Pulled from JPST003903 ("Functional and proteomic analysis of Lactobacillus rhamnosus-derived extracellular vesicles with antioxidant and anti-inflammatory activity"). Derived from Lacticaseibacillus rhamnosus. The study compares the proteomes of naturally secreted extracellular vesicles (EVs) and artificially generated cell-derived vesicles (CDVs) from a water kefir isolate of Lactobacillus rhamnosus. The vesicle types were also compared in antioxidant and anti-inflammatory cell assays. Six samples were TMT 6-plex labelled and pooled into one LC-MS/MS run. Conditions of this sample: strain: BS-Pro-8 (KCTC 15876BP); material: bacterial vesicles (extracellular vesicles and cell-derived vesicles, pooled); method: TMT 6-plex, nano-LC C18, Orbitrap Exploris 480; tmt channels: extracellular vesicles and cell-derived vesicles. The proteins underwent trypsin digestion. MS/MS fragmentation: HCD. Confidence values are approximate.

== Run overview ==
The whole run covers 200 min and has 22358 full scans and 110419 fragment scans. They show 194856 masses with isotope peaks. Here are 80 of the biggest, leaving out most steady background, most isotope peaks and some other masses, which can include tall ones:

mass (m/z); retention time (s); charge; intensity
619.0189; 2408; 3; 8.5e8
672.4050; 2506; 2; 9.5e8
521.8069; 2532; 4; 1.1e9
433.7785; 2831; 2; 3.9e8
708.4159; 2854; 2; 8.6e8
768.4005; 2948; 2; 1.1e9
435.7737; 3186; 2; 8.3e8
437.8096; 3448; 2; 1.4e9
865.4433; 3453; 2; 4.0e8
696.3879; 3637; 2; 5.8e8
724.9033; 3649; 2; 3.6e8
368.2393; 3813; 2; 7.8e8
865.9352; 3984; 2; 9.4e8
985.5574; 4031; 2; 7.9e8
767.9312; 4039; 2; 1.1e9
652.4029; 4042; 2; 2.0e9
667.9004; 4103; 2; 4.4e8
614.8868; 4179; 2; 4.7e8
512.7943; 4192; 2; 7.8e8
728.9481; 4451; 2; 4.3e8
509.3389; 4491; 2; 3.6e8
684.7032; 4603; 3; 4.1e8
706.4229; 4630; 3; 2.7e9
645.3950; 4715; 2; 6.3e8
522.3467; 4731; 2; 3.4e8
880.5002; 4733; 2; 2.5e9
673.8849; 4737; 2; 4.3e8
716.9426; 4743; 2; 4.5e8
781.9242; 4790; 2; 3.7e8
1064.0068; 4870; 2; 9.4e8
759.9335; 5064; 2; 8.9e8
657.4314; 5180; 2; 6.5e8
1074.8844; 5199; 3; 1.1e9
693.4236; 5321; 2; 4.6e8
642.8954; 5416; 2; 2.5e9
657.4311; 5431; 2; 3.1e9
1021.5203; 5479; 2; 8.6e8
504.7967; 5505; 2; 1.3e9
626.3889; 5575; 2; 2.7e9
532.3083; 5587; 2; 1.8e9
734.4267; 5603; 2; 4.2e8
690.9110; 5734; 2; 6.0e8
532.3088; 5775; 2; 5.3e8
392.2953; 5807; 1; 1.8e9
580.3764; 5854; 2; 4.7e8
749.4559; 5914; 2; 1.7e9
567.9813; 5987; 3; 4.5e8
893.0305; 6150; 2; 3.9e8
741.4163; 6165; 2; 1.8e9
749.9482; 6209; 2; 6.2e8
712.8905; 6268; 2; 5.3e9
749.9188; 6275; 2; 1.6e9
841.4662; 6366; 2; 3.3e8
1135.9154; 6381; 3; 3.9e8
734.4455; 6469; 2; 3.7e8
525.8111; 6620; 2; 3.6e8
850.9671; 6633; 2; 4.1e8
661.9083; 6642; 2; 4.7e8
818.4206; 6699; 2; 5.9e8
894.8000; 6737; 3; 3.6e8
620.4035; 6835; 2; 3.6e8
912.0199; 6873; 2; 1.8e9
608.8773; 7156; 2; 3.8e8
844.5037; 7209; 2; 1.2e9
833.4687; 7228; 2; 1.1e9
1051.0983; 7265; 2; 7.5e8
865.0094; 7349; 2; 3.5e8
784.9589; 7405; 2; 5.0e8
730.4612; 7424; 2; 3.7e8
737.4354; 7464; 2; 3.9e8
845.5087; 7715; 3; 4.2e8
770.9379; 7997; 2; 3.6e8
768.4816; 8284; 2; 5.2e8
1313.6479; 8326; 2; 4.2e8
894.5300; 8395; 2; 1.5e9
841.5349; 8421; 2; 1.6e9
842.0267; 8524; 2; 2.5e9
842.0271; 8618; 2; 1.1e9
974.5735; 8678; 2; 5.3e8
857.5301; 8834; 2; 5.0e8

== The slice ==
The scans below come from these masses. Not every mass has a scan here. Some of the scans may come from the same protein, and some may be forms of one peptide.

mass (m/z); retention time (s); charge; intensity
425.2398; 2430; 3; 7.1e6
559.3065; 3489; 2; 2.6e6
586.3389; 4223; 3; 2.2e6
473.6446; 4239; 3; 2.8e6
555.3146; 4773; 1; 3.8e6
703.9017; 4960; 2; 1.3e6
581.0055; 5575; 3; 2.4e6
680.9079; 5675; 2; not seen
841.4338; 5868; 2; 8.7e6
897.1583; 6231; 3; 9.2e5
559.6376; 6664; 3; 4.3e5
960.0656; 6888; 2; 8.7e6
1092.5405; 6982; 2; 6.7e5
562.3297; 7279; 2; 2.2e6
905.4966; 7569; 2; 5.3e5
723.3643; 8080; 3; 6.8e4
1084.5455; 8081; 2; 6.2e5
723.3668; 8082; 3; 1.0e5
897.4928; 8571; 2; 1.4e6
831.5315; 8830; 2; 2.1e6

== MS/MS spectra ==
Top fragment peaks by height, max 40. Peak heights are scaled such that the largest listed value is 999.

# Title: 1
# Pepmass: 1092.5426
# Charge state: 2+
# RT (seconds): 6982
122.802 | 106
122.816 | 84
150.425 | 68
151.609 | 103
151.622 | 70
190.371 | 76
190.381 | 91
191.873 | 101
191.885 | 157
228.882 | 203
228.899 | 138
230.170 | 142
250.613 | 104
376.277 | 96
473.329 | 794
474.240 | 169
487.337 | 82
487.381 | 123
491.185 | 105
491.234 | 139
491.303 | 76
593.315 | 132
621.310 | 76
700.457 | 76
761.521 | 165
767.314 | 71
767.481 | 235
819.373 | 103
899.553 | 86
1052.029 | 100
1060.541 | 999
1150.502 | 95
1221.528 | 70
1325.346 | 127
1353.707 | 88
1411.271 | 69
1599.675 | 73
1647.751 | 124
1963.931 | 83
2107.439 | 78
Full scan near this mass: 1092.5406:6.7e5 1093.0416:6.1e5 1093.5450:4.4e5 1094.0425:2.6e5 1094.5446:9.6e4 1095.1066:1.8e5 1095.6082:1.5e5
Rank 1: [TMT6plex]-EDFM[Oxidation]DEMAAAQNLPK[TMT6plex], probability 50%; else [TMT6plex]-EDFMDEM[Oxidation]AAAQNLPK[TMT6plex], probability 40%
Ions assigned under the best match:
- 376.277: y1+ +K[TMT6plex]
- 473.329: y2+ +P
- 700.457: y4+ +NL
- 899.553: y6+ +AQ
- 474.240: b2+ +[TMT6plex]-ED
- 621.310: b3+ +F
- 819.373: b5-CH4SO+
- 1150.502: b8-CH4SO+
- 1221.528: b9-CH4SO+
- 1647.751: b13-CH4SO+
- 593.315: a3+
- 1060.541: p-CH4SO++
- 230.170: whole tag

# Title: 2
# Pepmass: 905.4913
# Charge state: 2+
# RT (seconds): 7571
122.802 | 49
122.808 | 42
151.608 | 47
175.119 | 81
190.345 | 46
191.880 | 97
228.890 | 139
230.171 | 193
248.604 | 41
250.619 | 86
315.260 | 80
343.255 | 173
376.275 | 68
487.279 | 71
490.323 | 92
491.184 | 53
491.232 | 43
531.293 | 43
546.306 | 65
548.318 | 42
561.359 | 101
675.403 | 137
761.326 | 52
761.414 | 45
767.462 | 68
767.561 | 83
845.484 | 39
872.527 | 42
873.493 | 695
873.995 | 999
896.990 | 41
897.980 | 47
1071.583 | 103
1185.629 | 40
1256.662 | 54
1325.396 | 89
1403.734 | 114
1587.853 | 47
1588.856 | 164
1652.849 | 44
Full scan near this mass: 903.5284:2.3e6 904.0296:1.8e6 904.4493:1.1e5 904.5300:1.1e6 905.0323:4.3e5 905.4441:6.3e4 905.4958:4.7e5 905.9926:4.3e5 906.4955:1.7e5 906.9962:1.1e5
Rank 1: [TMT6plex]-LFANPETIM[Oxidation]PIYR, probability 99%
Ions assigned:
- 175.119: y1+ +R
- 548.318: y4+ +PIY
- 343.255: b1+ +[TMT6plex]-L
- 490.323: b2+ +F
- 561.359: b3+ +A
- 675.403: b4+ +N
- 531.293: y4-NH3+
- 845.484: y7-CH4SO+
- 1071.583: y9-CH4SO+
- 1185.629: y10-CH4SO+
- 1256.662: y11-CH4SO+
- 1403.734: y12-CH4SO+
- 315.260: a1+
- 873.493: p-CH4SO++
- 230.171: whole tag
- 873.995: p-CH4SO++ 13C

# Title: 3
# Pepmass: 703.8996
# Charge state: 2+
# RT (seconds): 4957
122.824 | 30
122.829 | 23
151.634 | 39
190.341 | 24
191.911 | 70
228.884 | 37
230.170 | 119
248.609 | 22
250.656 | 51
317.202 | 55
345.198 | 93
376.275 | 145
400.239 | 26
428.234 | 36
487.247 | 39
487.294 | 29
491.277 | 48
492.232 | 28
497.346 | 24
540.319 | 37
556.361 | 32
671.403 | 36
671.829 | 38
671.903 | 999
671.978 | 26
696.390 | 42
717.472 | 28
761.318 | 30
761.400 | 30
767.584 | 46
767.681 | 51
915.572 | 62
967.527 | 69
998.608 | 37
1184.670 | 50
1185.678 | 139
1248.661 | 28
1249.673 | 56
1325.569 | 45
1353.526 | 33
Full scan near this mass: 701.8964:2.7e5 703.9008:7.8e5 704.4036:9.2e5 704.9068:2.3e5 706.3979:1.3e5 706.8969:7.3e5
Rank 1: [TMT6plex]-DM[Oxidation]PTILDK[TMT6plex], probability 50%; else another sequence or form, probability 50%
Ions assigned:
- 376.275: y1+ +K[TMT6plex]
- 717.472: y4+ +ILD
- 915.572: y6+ +PT
- 345.198: b1+ +[TMT6plex]-D
- 492.232: b2+ +M[Oxidation]
- 998.608: y7-CH4SO+
- 428.234: b2-CH4SO+
- 967.527: b7-CH4SO+
- 317.202: a1+
- 671.903: p-CH4SO++
- 230.170: whole tag

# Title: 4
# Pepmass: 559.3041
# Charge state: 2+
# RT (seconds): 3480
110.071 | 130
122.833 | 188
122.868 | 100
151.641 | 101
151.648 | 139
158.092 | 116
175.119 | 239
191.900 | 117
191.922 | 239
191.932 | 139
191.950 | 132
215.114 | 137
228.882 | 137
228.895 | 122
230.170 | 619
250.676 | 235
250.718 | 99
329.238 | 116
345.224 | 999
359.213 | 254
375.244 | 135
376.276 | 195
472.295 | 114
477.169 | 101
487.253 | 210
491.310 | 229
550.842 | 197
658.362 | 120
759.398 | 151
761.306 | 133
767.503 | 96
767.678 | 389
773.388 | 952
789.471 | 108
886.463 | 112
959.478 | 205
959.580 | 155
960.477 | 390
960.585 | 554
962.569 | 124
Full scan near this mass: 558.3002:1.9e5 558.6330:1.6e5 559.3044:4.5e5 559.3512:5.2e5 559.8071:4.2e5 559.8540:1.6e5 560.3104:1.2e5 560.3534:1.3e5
Rank 1: [TMT6plex]-EIGEDIGR, probability 85%; else another sequence or form, probability 15%
Ions assigned:
- 175.119: y1+ +R
- 345.224: y3+ +IG
- 759.398: y7+
- 359.213: b1+ +[TMT6plex]-E
- 472.295: b2+ +I
- 658.362: b4+ +GE
- 773.388: b5+ +D
- 886.463: b6+ +I
- 158.092: y1-NH3+
- 215.114: y2-NH3+
- 230.170: whole tag

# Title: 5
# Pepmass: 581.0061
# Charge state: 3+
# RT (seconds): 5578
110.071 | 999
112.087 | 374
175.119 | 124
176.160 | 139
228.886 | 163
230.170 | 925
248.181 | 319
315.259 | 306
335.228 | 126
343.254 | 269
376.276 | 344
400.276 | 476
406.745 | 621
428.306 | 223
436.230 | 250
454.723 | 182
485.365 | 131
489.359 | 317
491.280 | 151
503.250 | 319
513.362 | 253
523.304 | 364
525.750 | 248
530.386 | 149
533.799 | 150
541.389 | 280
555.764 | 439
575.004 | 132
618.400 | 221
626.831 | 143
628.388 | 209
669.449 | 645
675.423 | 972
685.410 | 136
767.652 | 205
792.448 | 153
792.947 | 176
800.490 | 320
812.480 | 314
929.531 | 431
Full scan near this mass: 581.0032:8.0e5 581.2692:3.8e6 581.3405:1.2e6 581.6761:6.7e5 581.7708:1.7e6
Rank 1: [TMT6plex]-VVLQMEHGELK[TMT6plex], probability 99%
Ions assigned:
- 376.276: y1+ +K[TMT6plex]
- 489.359: y2+ +L
- 618.400: y3+ +E
- 675.423: y4+ +G
- 812.480: y5+ +H
- 406.745: y5++
- 428.306: b2+ +[TMT6plex]-VV
- 541.389: b3+ +L
- 669.449: b4+ +Q
- 800.490: b5+ +M
- 929.531: b6+ +E
- 533.799: b7++ +H
- 626.831: b9++ +GE
- 575.004: p-H2O+++
- 110.071: imm H
- 230.170: whole tag

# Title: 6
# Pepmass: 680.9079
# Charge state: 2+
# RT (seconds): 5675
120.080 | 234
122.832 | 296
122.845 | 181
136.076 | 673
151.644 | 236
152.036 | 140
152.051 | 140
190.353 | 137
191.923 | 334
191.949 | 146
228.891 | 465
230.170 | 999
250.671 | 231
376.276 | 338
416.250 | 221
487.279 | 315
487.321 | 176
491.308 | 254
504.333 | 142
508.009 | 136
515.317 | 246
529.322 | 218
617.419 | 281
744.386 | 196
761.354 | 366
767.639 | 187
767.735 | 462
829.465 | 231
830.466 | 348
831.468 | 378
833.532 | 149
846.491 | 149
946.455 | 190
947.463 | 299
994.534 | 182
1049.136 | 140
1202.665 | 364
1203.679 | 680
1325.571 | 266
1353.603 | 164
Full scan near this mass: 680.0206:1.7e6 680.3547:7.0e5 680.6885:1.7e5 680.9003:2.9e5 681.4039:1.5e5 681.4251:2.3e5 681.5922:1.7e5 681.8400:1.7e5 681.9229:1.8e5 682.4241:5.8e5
Rank 1: [TMT6plex]-WVNDLQK[TMT6plex], probability 85%; else another sequence or form, probability 15%
Ions assigned:
- 376.276: y1+ +K[TMT6plex]
- 504.333: y2+ +Q
- 617.419: y3+ +L
- 846.491: y5+ +ND
- 416.250: b1+ +[TMT6plex]-W
- 515.317: b2+ +V
- 744.386: b4+ +ND
- 829.465: y5-NH3+
- 487.321: a2+
- 230.170: whole tag

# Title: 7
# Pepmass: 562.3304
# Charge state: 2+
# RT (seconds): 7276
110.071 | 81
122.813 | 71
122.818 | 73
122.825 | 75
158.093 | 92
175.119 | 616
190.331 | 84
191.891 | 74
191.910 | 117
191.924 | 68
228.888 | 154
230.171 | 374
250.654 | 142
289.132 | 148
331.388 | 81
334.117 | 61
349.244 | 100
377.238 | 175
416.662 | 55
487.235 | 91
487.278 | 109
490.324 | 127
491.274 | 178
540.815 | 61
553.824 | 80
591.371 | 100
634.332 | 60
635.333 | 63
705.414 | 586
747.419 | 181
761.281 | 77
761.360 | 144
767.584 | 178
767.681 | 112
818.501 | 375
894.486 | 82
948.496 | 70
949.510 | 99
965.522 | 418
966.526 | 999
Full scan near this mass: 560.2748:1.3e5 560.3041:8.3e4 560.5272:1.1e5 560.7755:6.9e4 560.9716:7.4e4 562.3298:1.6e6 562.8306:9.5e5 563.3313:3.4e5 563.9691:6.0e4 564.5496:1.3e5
Rank 1: [TMT6plex]-FLTNLMR, probability 99%
Ions assigned:
- 175.119: y1+ +R
- 634.332: y5+
- 747.419: y6+ +L
- 377.238: b1+ +[TMT6plex]-F
- 490.324: b2+ +L
- 591.371: b3+ +T
- 705.414: b4+ +N
- 818.501: b5+ +L
- 158.093: y1-NH3+
- 289.132: y2-NH3+
- 349.244: a1+
- 230.171: whole tag

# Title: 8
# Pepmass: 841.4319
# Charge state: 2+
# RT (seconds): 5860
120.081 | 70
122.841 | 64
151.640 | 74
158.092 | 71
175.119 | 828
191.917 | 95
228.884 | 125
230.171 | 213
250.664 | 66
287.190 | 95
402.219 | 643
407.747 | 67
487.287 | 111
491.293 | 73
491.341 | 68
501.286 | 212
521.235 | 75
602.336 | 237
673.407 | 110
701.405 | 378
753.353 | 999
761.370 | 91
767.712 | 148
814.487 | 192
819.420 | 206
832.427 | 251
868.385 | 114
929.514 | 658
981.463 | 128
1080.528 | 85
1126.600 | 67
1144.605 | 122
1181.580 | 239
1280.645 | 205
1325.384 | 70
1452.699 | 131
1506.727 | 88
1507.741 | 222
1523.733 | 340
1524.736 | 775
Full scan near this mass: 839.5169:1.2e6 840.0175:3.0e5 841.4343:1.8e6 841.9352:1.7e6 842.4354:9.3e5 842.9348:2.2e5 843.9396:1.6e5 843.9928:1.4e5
Rank 1: [TMT6plex]-GDVTVIDSQFTDR, probability 99%
Ions assigned:
- 175.119: y1+ +R
- 753.353: y6+
- 868.385: y7+ +D
- 981.463: y8+ +I
- 1080.528: y9+ +V
- 1181.580: y10+ +T
- 1280.645: y11+ +V
- 287.190: b1+ +[TMT6plex]-G
- 402.219: b2+ +D
- 501.286: b3+ +V
- 602.336: b4+ +T
- 701.405: b5+ +V
- 814.487: b6+ +I
- 929.514: b7+ +D
- 1144.605: b9+ +SQ
- 1507.741: b12+ +FTD
- 158.092: y1-NH3+
- 521.235: y4-NH3+
- 1126.600: b9-H2O+
- 673.407: a5+
- 832.427: p-H2O++
- 120.081: imm F
- 230.171: whole tag

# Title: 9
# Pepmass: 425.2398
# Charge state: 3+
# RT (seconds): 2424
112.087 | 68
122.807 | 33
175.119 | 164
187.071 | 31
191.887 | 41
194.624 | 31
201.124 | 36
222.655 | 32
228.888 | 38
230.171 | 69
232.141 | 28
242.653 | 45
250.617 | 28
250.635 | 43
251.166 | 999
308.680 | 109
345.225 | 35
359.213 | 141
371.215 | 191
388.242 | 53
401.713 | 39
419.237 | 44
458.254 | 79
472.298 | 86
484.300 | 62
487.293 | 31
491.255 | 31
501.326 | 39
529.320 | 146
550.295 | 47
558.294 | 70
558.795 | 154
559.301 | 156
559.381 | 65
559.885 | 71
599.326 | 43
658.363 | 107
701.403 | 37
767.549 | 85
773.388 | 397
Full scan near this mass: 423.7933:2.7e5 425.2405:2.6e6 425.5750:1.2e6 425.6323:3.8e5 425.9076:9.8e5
Compared with scan 4, the neutral mass is about 156.10 Da heavier. The peaks in common include that scan's b1+, b2+, b4+, b5+ and y1+. Shifted by that mass: that scan's y3+ to 501.326 (y4+ here).
Rank 1: [TMT6plex]-EIGEDIGRR, probability 99%
Ions assigned:
- 175.119: y1+ +R
- 388.242: y3+ +GR
- 194.624: y3++
- 501.326: y4+ +I
- 251.166: y4++
- 308.680: y5++ +D
- 401.713: y7++ +GE
- 458.254: y8++ +I
- 359.213: b1+ +[TMT6plex]-E
- 472.298: b2+ +I
- 529.320: b3+ +G
- 658.363: b4+ +E
- 773.388: b5+ +D
- 371.215: y3-NH3+
- 484.300: y4-NH3+
- 242.653: y4-NH3++
- 599.326: y5-NH3+
- 419.237: p-H2O+++
- 187.071: int(GE)
- 112.087: imm R-NH3
- 230.171: whole tag

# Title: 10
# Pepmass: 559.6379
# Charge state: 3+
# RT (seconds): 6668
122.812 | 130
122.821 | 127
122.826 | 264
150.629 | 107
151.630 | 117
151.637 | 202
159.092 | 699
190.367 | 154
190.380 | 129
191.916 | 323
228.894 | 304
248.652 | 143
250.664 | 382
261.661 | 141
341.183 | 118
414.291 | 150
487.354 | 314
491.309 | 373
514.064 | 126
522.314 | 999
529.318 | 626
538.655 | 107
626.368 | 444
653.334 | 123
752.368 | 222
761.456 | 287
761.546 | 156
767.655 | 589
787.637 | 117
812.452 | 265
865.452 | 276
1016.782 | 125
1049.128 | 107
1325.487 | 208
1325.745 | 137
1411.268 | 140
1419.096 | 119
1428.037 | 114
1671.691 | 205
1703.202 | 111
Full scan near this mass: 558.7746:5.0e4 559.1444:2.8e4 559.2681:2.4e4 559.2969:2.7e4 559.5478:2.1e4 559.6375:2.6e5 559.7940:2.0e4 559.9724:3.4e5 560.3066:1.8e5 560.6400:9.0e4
Rank 1: [TMT6plex]-ALDPWLDDPHLR, probability 99%
Ions assigned:
- 522.314: y4+
- 261.661: y4++
- 752.368: y6+ +DD
- 865.452: y7+ +L
- 414.291: b2+ +[TMT6plex]-AL
- 529.318: b3+ +D
- 626.368: b4+ +P
- 812.452: b5+ +W
- 159.092: imm W

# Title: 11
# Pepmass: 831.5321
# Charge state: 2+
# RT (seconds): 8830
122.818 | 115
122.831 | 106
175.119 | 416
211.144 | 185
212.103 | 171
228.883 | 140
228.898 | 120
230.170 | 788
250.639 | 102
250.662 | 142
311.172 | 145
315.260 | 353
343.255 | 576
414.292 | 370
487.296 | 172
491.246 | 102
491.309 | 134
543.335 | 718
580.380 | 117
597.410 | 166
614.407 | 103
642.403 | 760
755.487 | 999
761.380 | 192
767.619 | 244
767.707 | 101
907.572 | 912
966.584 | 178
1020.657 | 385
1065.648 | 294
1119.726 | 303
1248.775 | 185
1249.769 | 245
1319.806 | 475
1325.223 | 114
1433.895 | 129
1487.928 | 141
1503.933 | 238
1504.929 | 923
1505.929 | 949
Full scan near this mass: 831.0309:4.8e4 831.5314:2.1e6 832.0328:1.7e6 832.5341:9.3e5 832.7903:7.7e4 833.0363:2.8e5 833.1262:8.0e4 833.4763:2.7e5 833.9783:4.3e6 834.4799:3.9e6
Rank 1: [TMT6plex]-LAEVLPNVPILVR, probability 99%
Ions assigned:
- 175.119: y1+ +R
- 597.410: y5+
- 907.572: y8+ +PNV
- 1020.657: y9+ +L
- 1119.726: y10+ +V
- 1248.775: y11+ +E
- 1319.806: y12+ +A
- 343.255: b1+ +[TMT6plex]-L
- 414.292: b2+ +A
- 543.335: b3+ +E
- 642.403: b4+ +V
- 755.487: b5+ +L
- 966.584: b7+ +PN
- 1065.648: b8+ +V
- 580.380: y5-NH3+
- 315.260: a1+
- 614.407: a4+
- 211.144: int(LP)
- 212.103: int(PN)
- 311.172: int(PNV)
- 230.170: whole tag
- 1249.769: y11+ 13C

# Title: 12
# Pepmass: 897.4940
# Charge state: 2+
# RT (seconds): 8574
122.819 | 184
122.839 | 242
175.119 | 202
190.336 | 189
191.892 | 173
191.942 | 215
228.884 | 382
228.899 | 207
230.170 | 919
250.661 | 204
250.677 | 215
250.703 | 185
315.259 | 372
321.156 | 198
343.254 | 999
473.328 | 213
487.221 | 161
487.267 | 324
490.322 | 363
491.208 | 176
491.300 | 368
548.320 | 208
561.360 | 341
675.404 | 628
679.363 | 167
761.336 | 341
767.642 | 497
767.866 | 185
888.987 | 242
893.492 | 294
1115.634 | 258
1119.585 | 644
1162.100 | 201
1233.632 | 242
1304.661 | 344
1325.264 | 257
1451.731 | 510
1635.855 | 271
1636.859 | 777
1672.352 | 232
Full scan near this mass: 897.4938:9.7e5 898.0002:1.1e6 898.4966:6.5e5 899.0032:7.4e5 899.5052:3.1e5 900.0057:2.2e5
Against scan 2, this peptide measures about 15.99 Da lighter. Shared peaks include scan 2's b1+, b2+, b3+, b4+, y1+ and y4+.
Rank 1: [TMT6plex]-LFANPETIMPIYR, probability 99%
Ions assigned:
- 175.119: y1+ +R
- 548.320: y4+ +PIY
- 679.363: y5+ +M
- 893.492: y7+ +TI
- 1119.585: y9+ +PE
- 1233.632: y10+ +N
- 1304.661: y11+ +A
- 1451.731: y12+ +F
- 343.254: b1+ +[TMT6plex]-L
- 490.322: b2+ +F
- 561.360: b3+ +A
- 675.404: b4+ +N
- 1115.634: b8+
- 321.156: y2-NH3+
- 315.259: a1+
- 888.987: p-NH3++
- 230.170: whole tag

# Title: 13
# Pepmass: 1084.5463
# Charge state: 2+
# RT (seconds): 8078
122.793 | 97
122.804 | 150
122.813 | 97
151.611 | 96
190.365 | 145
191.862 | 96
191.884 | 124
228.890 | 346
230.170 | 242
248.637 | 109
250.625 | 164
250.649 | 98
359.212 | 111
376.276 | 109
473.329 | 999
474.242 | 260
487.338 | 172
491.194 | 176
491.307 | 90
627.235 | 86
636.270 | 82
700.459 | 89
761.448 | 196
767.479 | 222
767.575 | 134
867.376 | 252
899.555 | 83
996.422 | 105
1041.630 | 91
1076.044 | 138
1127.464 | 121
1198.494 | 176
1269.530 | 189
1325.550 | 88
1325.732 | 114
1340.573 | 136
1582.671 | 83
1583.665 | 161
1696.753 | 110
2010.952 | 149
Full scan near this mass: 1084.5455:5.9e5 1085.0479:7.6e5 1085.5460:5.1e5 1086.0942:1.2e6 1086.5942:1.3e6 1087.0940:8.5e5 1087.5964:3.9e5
Rank 1: [TMT6plex]-EDFMDEMAAAQNLPK[TMT6plex], probability 99%
Ions assigned:
- 376.276: y1+ +K[TMT6plex]
- 473.329: y2+ +P
- 700.459: y4+ +NL
- 899.555: y6+ +AQ
- 1041.630: y8+ +AA
- 359.212: b1+ +[TMT6plex]-E
- 474.242: b2+ +D
- 867.376: b5+ +FMD
- 996.422: b6+ +E
- 1127.464: b7+ +M
- 1198.494: b8+ +A
- 1269.530: b9+ +A
- 1340.573: b10+ +A
- 1582.671: b12+ +QN
- 1076.044: p-NH3++
- 230.170: whole tag

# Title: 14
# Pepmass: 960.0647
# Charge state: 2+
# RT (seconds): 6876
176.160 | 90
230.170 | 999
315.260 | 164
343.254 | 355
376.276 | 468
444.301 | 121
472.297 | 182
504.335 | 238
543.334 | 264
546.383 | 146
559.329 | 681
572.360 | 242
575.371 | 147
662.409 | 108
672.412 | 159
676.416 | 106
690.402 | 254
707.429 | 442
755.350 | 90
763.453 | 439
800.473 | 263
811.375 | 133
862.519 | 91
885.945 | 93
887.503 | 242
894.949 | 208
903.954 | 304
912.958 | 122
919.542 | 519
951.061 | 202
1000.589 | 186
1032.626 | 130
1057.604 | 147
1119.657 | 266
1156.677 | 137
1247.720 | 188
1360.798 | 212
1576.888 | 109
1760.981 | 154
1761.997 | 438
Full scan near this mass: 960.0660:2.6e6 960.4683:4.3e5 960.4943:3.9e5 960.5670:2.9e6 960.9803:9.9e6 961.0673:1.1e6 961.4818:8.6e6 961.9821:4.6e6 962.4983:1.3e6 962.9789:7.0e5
Rank 1: [TMT6plex]-LTDIQSIGVSTAGAK[TMT6plex], probability 99%
Ions assigned:
- 376.276: y1+ +K[TMT6plex]
- 504.335: y3+ +GA
- 575.371: y4+ +A
- 676.416: y5+ +T
- 763.453: y6+ +S
- 862.519: y7+ +V
- 919.542: y8+ +G
- 1032.626: y9+ +I
- 1119.657: y10+ +S
- 1247.720: y11+ +Q
- 1360.798: y12+ +I
- 1576.888: y14+ +TD
- 343.254: b1+ +[TMT6plex]-L
- 444.301: b2+ +T
- 559.329: b3+ +D
- 672.412: b4+ +I
- 800.473: b5+ +Q
- 887.503: b6+ +S
- 1000.589: b7+ +I
- 1057.604: b8+ +G
- 1156.677: b9+ +V
- 315.260: a1+
- 951.061: p-H2O++
- 230.170: whole tag

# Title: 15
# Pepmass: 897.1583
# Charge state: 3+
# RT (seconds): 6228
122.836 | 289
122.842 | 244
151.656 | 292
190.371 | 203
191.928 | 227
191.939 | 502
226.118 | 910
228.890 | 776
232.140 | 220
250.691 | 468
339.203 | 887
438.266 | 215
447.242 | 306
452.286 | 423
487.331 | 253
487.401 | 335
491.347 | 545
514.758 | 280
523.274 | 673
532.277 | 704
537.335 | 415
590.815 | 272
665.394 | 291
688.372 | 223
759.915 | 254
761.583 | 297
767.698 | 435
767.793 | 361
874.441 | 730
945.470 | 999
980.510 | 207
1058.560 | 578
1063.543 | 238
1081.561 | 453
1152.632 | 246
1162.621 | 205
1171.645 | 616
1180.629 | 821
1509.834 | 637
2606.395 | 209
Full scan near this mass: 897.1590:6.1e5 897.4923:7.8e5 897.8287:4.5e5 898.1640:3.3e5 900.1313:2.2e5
Rank 1: [TMT6plex]-HAVQNNSTVPQILIAGEQTAGVGR, probability 99%
Ions assigned:
- 232.140: y2+ +GR
- 688.372: y7+
- 874.441: y9+ +GE
- 945.470: y10+ +A
- 1058.560: y11+ +I
- 1171.645: y12+ +L
- 1509.834: y15+ +PQI
- 438.266: b2+ +[TMT6plex]-HA
- 537.335: b3+ +V
- 665.394: b4+ +Q
- 447.242: b6++ +NN
- 980.510: b7+ +S
- 1081.561: b8+ +T
- 1180.629: b9+ +V
- 590.815: b9++
- 759.915: b12++ +PQI
- 1063.543: b8-H2O+
- 532.277: b8-H2O++
- 1162.621: b9-H2O+
- 1152.632: a9+
- 226.118: int(PQ)
- 339.203: int(PQI)
- 452.286: int(PQIL)

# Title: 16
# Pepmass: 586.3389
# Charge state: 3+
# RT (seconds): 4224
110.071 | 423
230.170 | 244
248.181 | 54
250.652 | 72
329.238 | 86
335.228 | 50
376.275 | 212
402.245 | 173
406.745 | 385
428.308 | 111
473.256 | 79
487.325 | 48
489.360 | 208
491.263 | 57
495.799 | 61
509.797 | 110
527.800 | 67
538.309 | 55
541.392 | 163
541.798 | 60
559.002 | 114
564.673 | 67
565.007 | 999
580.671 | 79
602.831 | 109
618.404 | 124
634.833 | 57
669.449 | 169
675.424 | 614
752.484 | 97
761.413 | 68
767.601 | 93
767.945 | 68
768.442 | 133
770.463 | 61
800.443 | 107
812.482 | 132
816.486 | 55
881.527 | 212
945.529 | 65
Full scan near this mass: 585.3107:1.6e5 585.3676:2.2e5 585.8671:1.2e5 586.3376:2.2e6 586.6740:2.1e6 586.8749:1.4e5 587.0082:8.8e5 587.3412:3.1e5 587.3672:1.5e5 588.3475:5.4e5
Relative to scan 5, this peptide measures about 16.00 Da heavier. Shared peaks include that scan's b3+, b4+, y1+, y2+, y3+, y4+, y5+ and y5++. Moved by the same mass, divided by the ion's charge: scan 5's b5+ to 816.486, b6+ to 945.529, b7++ to 541.798, b9++ to 634.833.
Rank 1: [TMT6plex]-VVLQM[Oxidation]EHGELK[TMT6plex], probability 99%
Ions assigned:
- 376.275: y1+ +K[TMT6plex]
- 489.360: y2+ +L
- 618.404: y3+ +E
- 675.424: y4+ +G
- 812.482: y5+ +H
- 406.745: y5++
- 329.238: b1+ +[TMT6plex]-V
- 428.308: b2+ +V
- 541.392: b3+ +L
- 669.449: b4+ +Q
- 816.486: b5+ +M[Oxidation]
- 945.529: b6+ +E
- 541.798: b7++ +H
- 634.833: b9++ +GE
- 752.484: b5-CH4SO+
- 881.527: b6-CH4SO+
- 565.007: p-CH4SO+++
- 110.071: imm H
- 230.170: whole tag

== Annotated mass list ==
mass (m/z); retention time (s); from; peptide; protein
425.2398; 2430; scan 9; [TMT6plex]-EIGEDIGRR; Fatty acid-binding protein DegV (A0A2A5L9N8)
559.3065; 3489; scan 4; [TMT6plex]-EIGEDIGR; Fatty acid-binding protein DegV (A0A2A5L9N8)
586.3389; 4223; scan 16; [TMT6plex]-VVLQM[Oxidation]EHGELK[TMT6plex]; Fatty acid-binding protein DegV (A0A2A5L9N8)
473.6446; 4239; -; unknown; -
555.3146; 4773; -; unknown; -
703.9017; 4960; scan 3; [TMT6plex]-DM[Oxidation]PTILDK[TMT6plex] (uncertain); Fatty acid-binding protein DegV (A0A2A5L9N8), if the peptide is right
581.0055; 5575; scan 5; [TMT6plex]-VVLQMEHGELK[TMT6plex]; Fatty acid-binding protein DegV (A0A2A5L9N8)
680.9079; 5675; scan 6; [TMT6plex]-WVNDLQK[TMT6plex]; birA
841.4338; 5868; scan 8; [TMT6plex]-GDVTVIDSQFTDR; Fatty acid-binding protein DegV (A0A2A5L9N8)
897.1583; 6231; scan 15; [TMT6plex]-HAVQNNSTVPQILIAGEQTAGVGR; birA
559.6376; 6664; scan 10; [TMT6plex]-ALDPWLDDPHLR; birA
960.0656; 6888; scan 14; [TMT6plex]-LTDIQSIGVSTAGAK[TMT6plex]; Fatty acid-binding protein DegV (A0A2A5L9N8)
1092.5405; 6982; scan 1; [TMT6plex]-EDFM[Oxidation]DEMAAAQNLPK[TMT6plex] (site uncertain); Fatty acid-binding protein DegV (A0A2A5L9N8)
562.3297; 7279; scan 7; [TMT6plex]-FLTNLMR; birA
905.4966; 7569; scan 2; [TMT6plex]-LFANPETIM[Oxidation]PIYR; birA
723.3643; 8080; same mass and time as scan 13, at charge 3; [TMT6plex]-EDFMDEMAAAQNLPK[TMT6plex]; Fatty acid-binding protein DegV (A0A2A5L9N8)
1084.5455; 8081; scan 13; [TMT6plex]-EDFMDEMAAAQNLPK[TMT6plex]; Fatty acid-binding protein DegV (A0A2A5L9N8)
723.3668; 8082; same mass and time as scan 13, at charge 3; [TMT6plex]-EDFMDEMAAAQNLPK[TMT6plex]; Fatty acid-binding protein DegV (A0A2A5L9N8)
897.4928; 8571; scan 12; [TMT6plex]-LFANPETIMPIYR; birA
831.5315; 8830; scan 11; [TMT6plex]-LAEVLPNVPILVR; Fatty acid-binding protein DegV (A0A2A5L9N8)

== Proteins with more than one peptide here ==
- Scans 1, 4, 5, 8, 9, 11, 13, 14 and 16: 7 peptides of Fatty acid-binding protein DegV (BWR10_06690, A0A2A5L9N8). These scans cover residues 47-61, 109-121, 187-197 and 222-258 of its 280 residues. Scan 3 may belong here too.
- Scans 2, 6, 7, 10, 12 and 15: 5 peptides of biotin--[biotin carboxyl-carrier protein] ligase (birA, A0A6N2XXM5). These scans cover residues 7-18, 36-59, 111-117 and 178-197 of its 249 residues.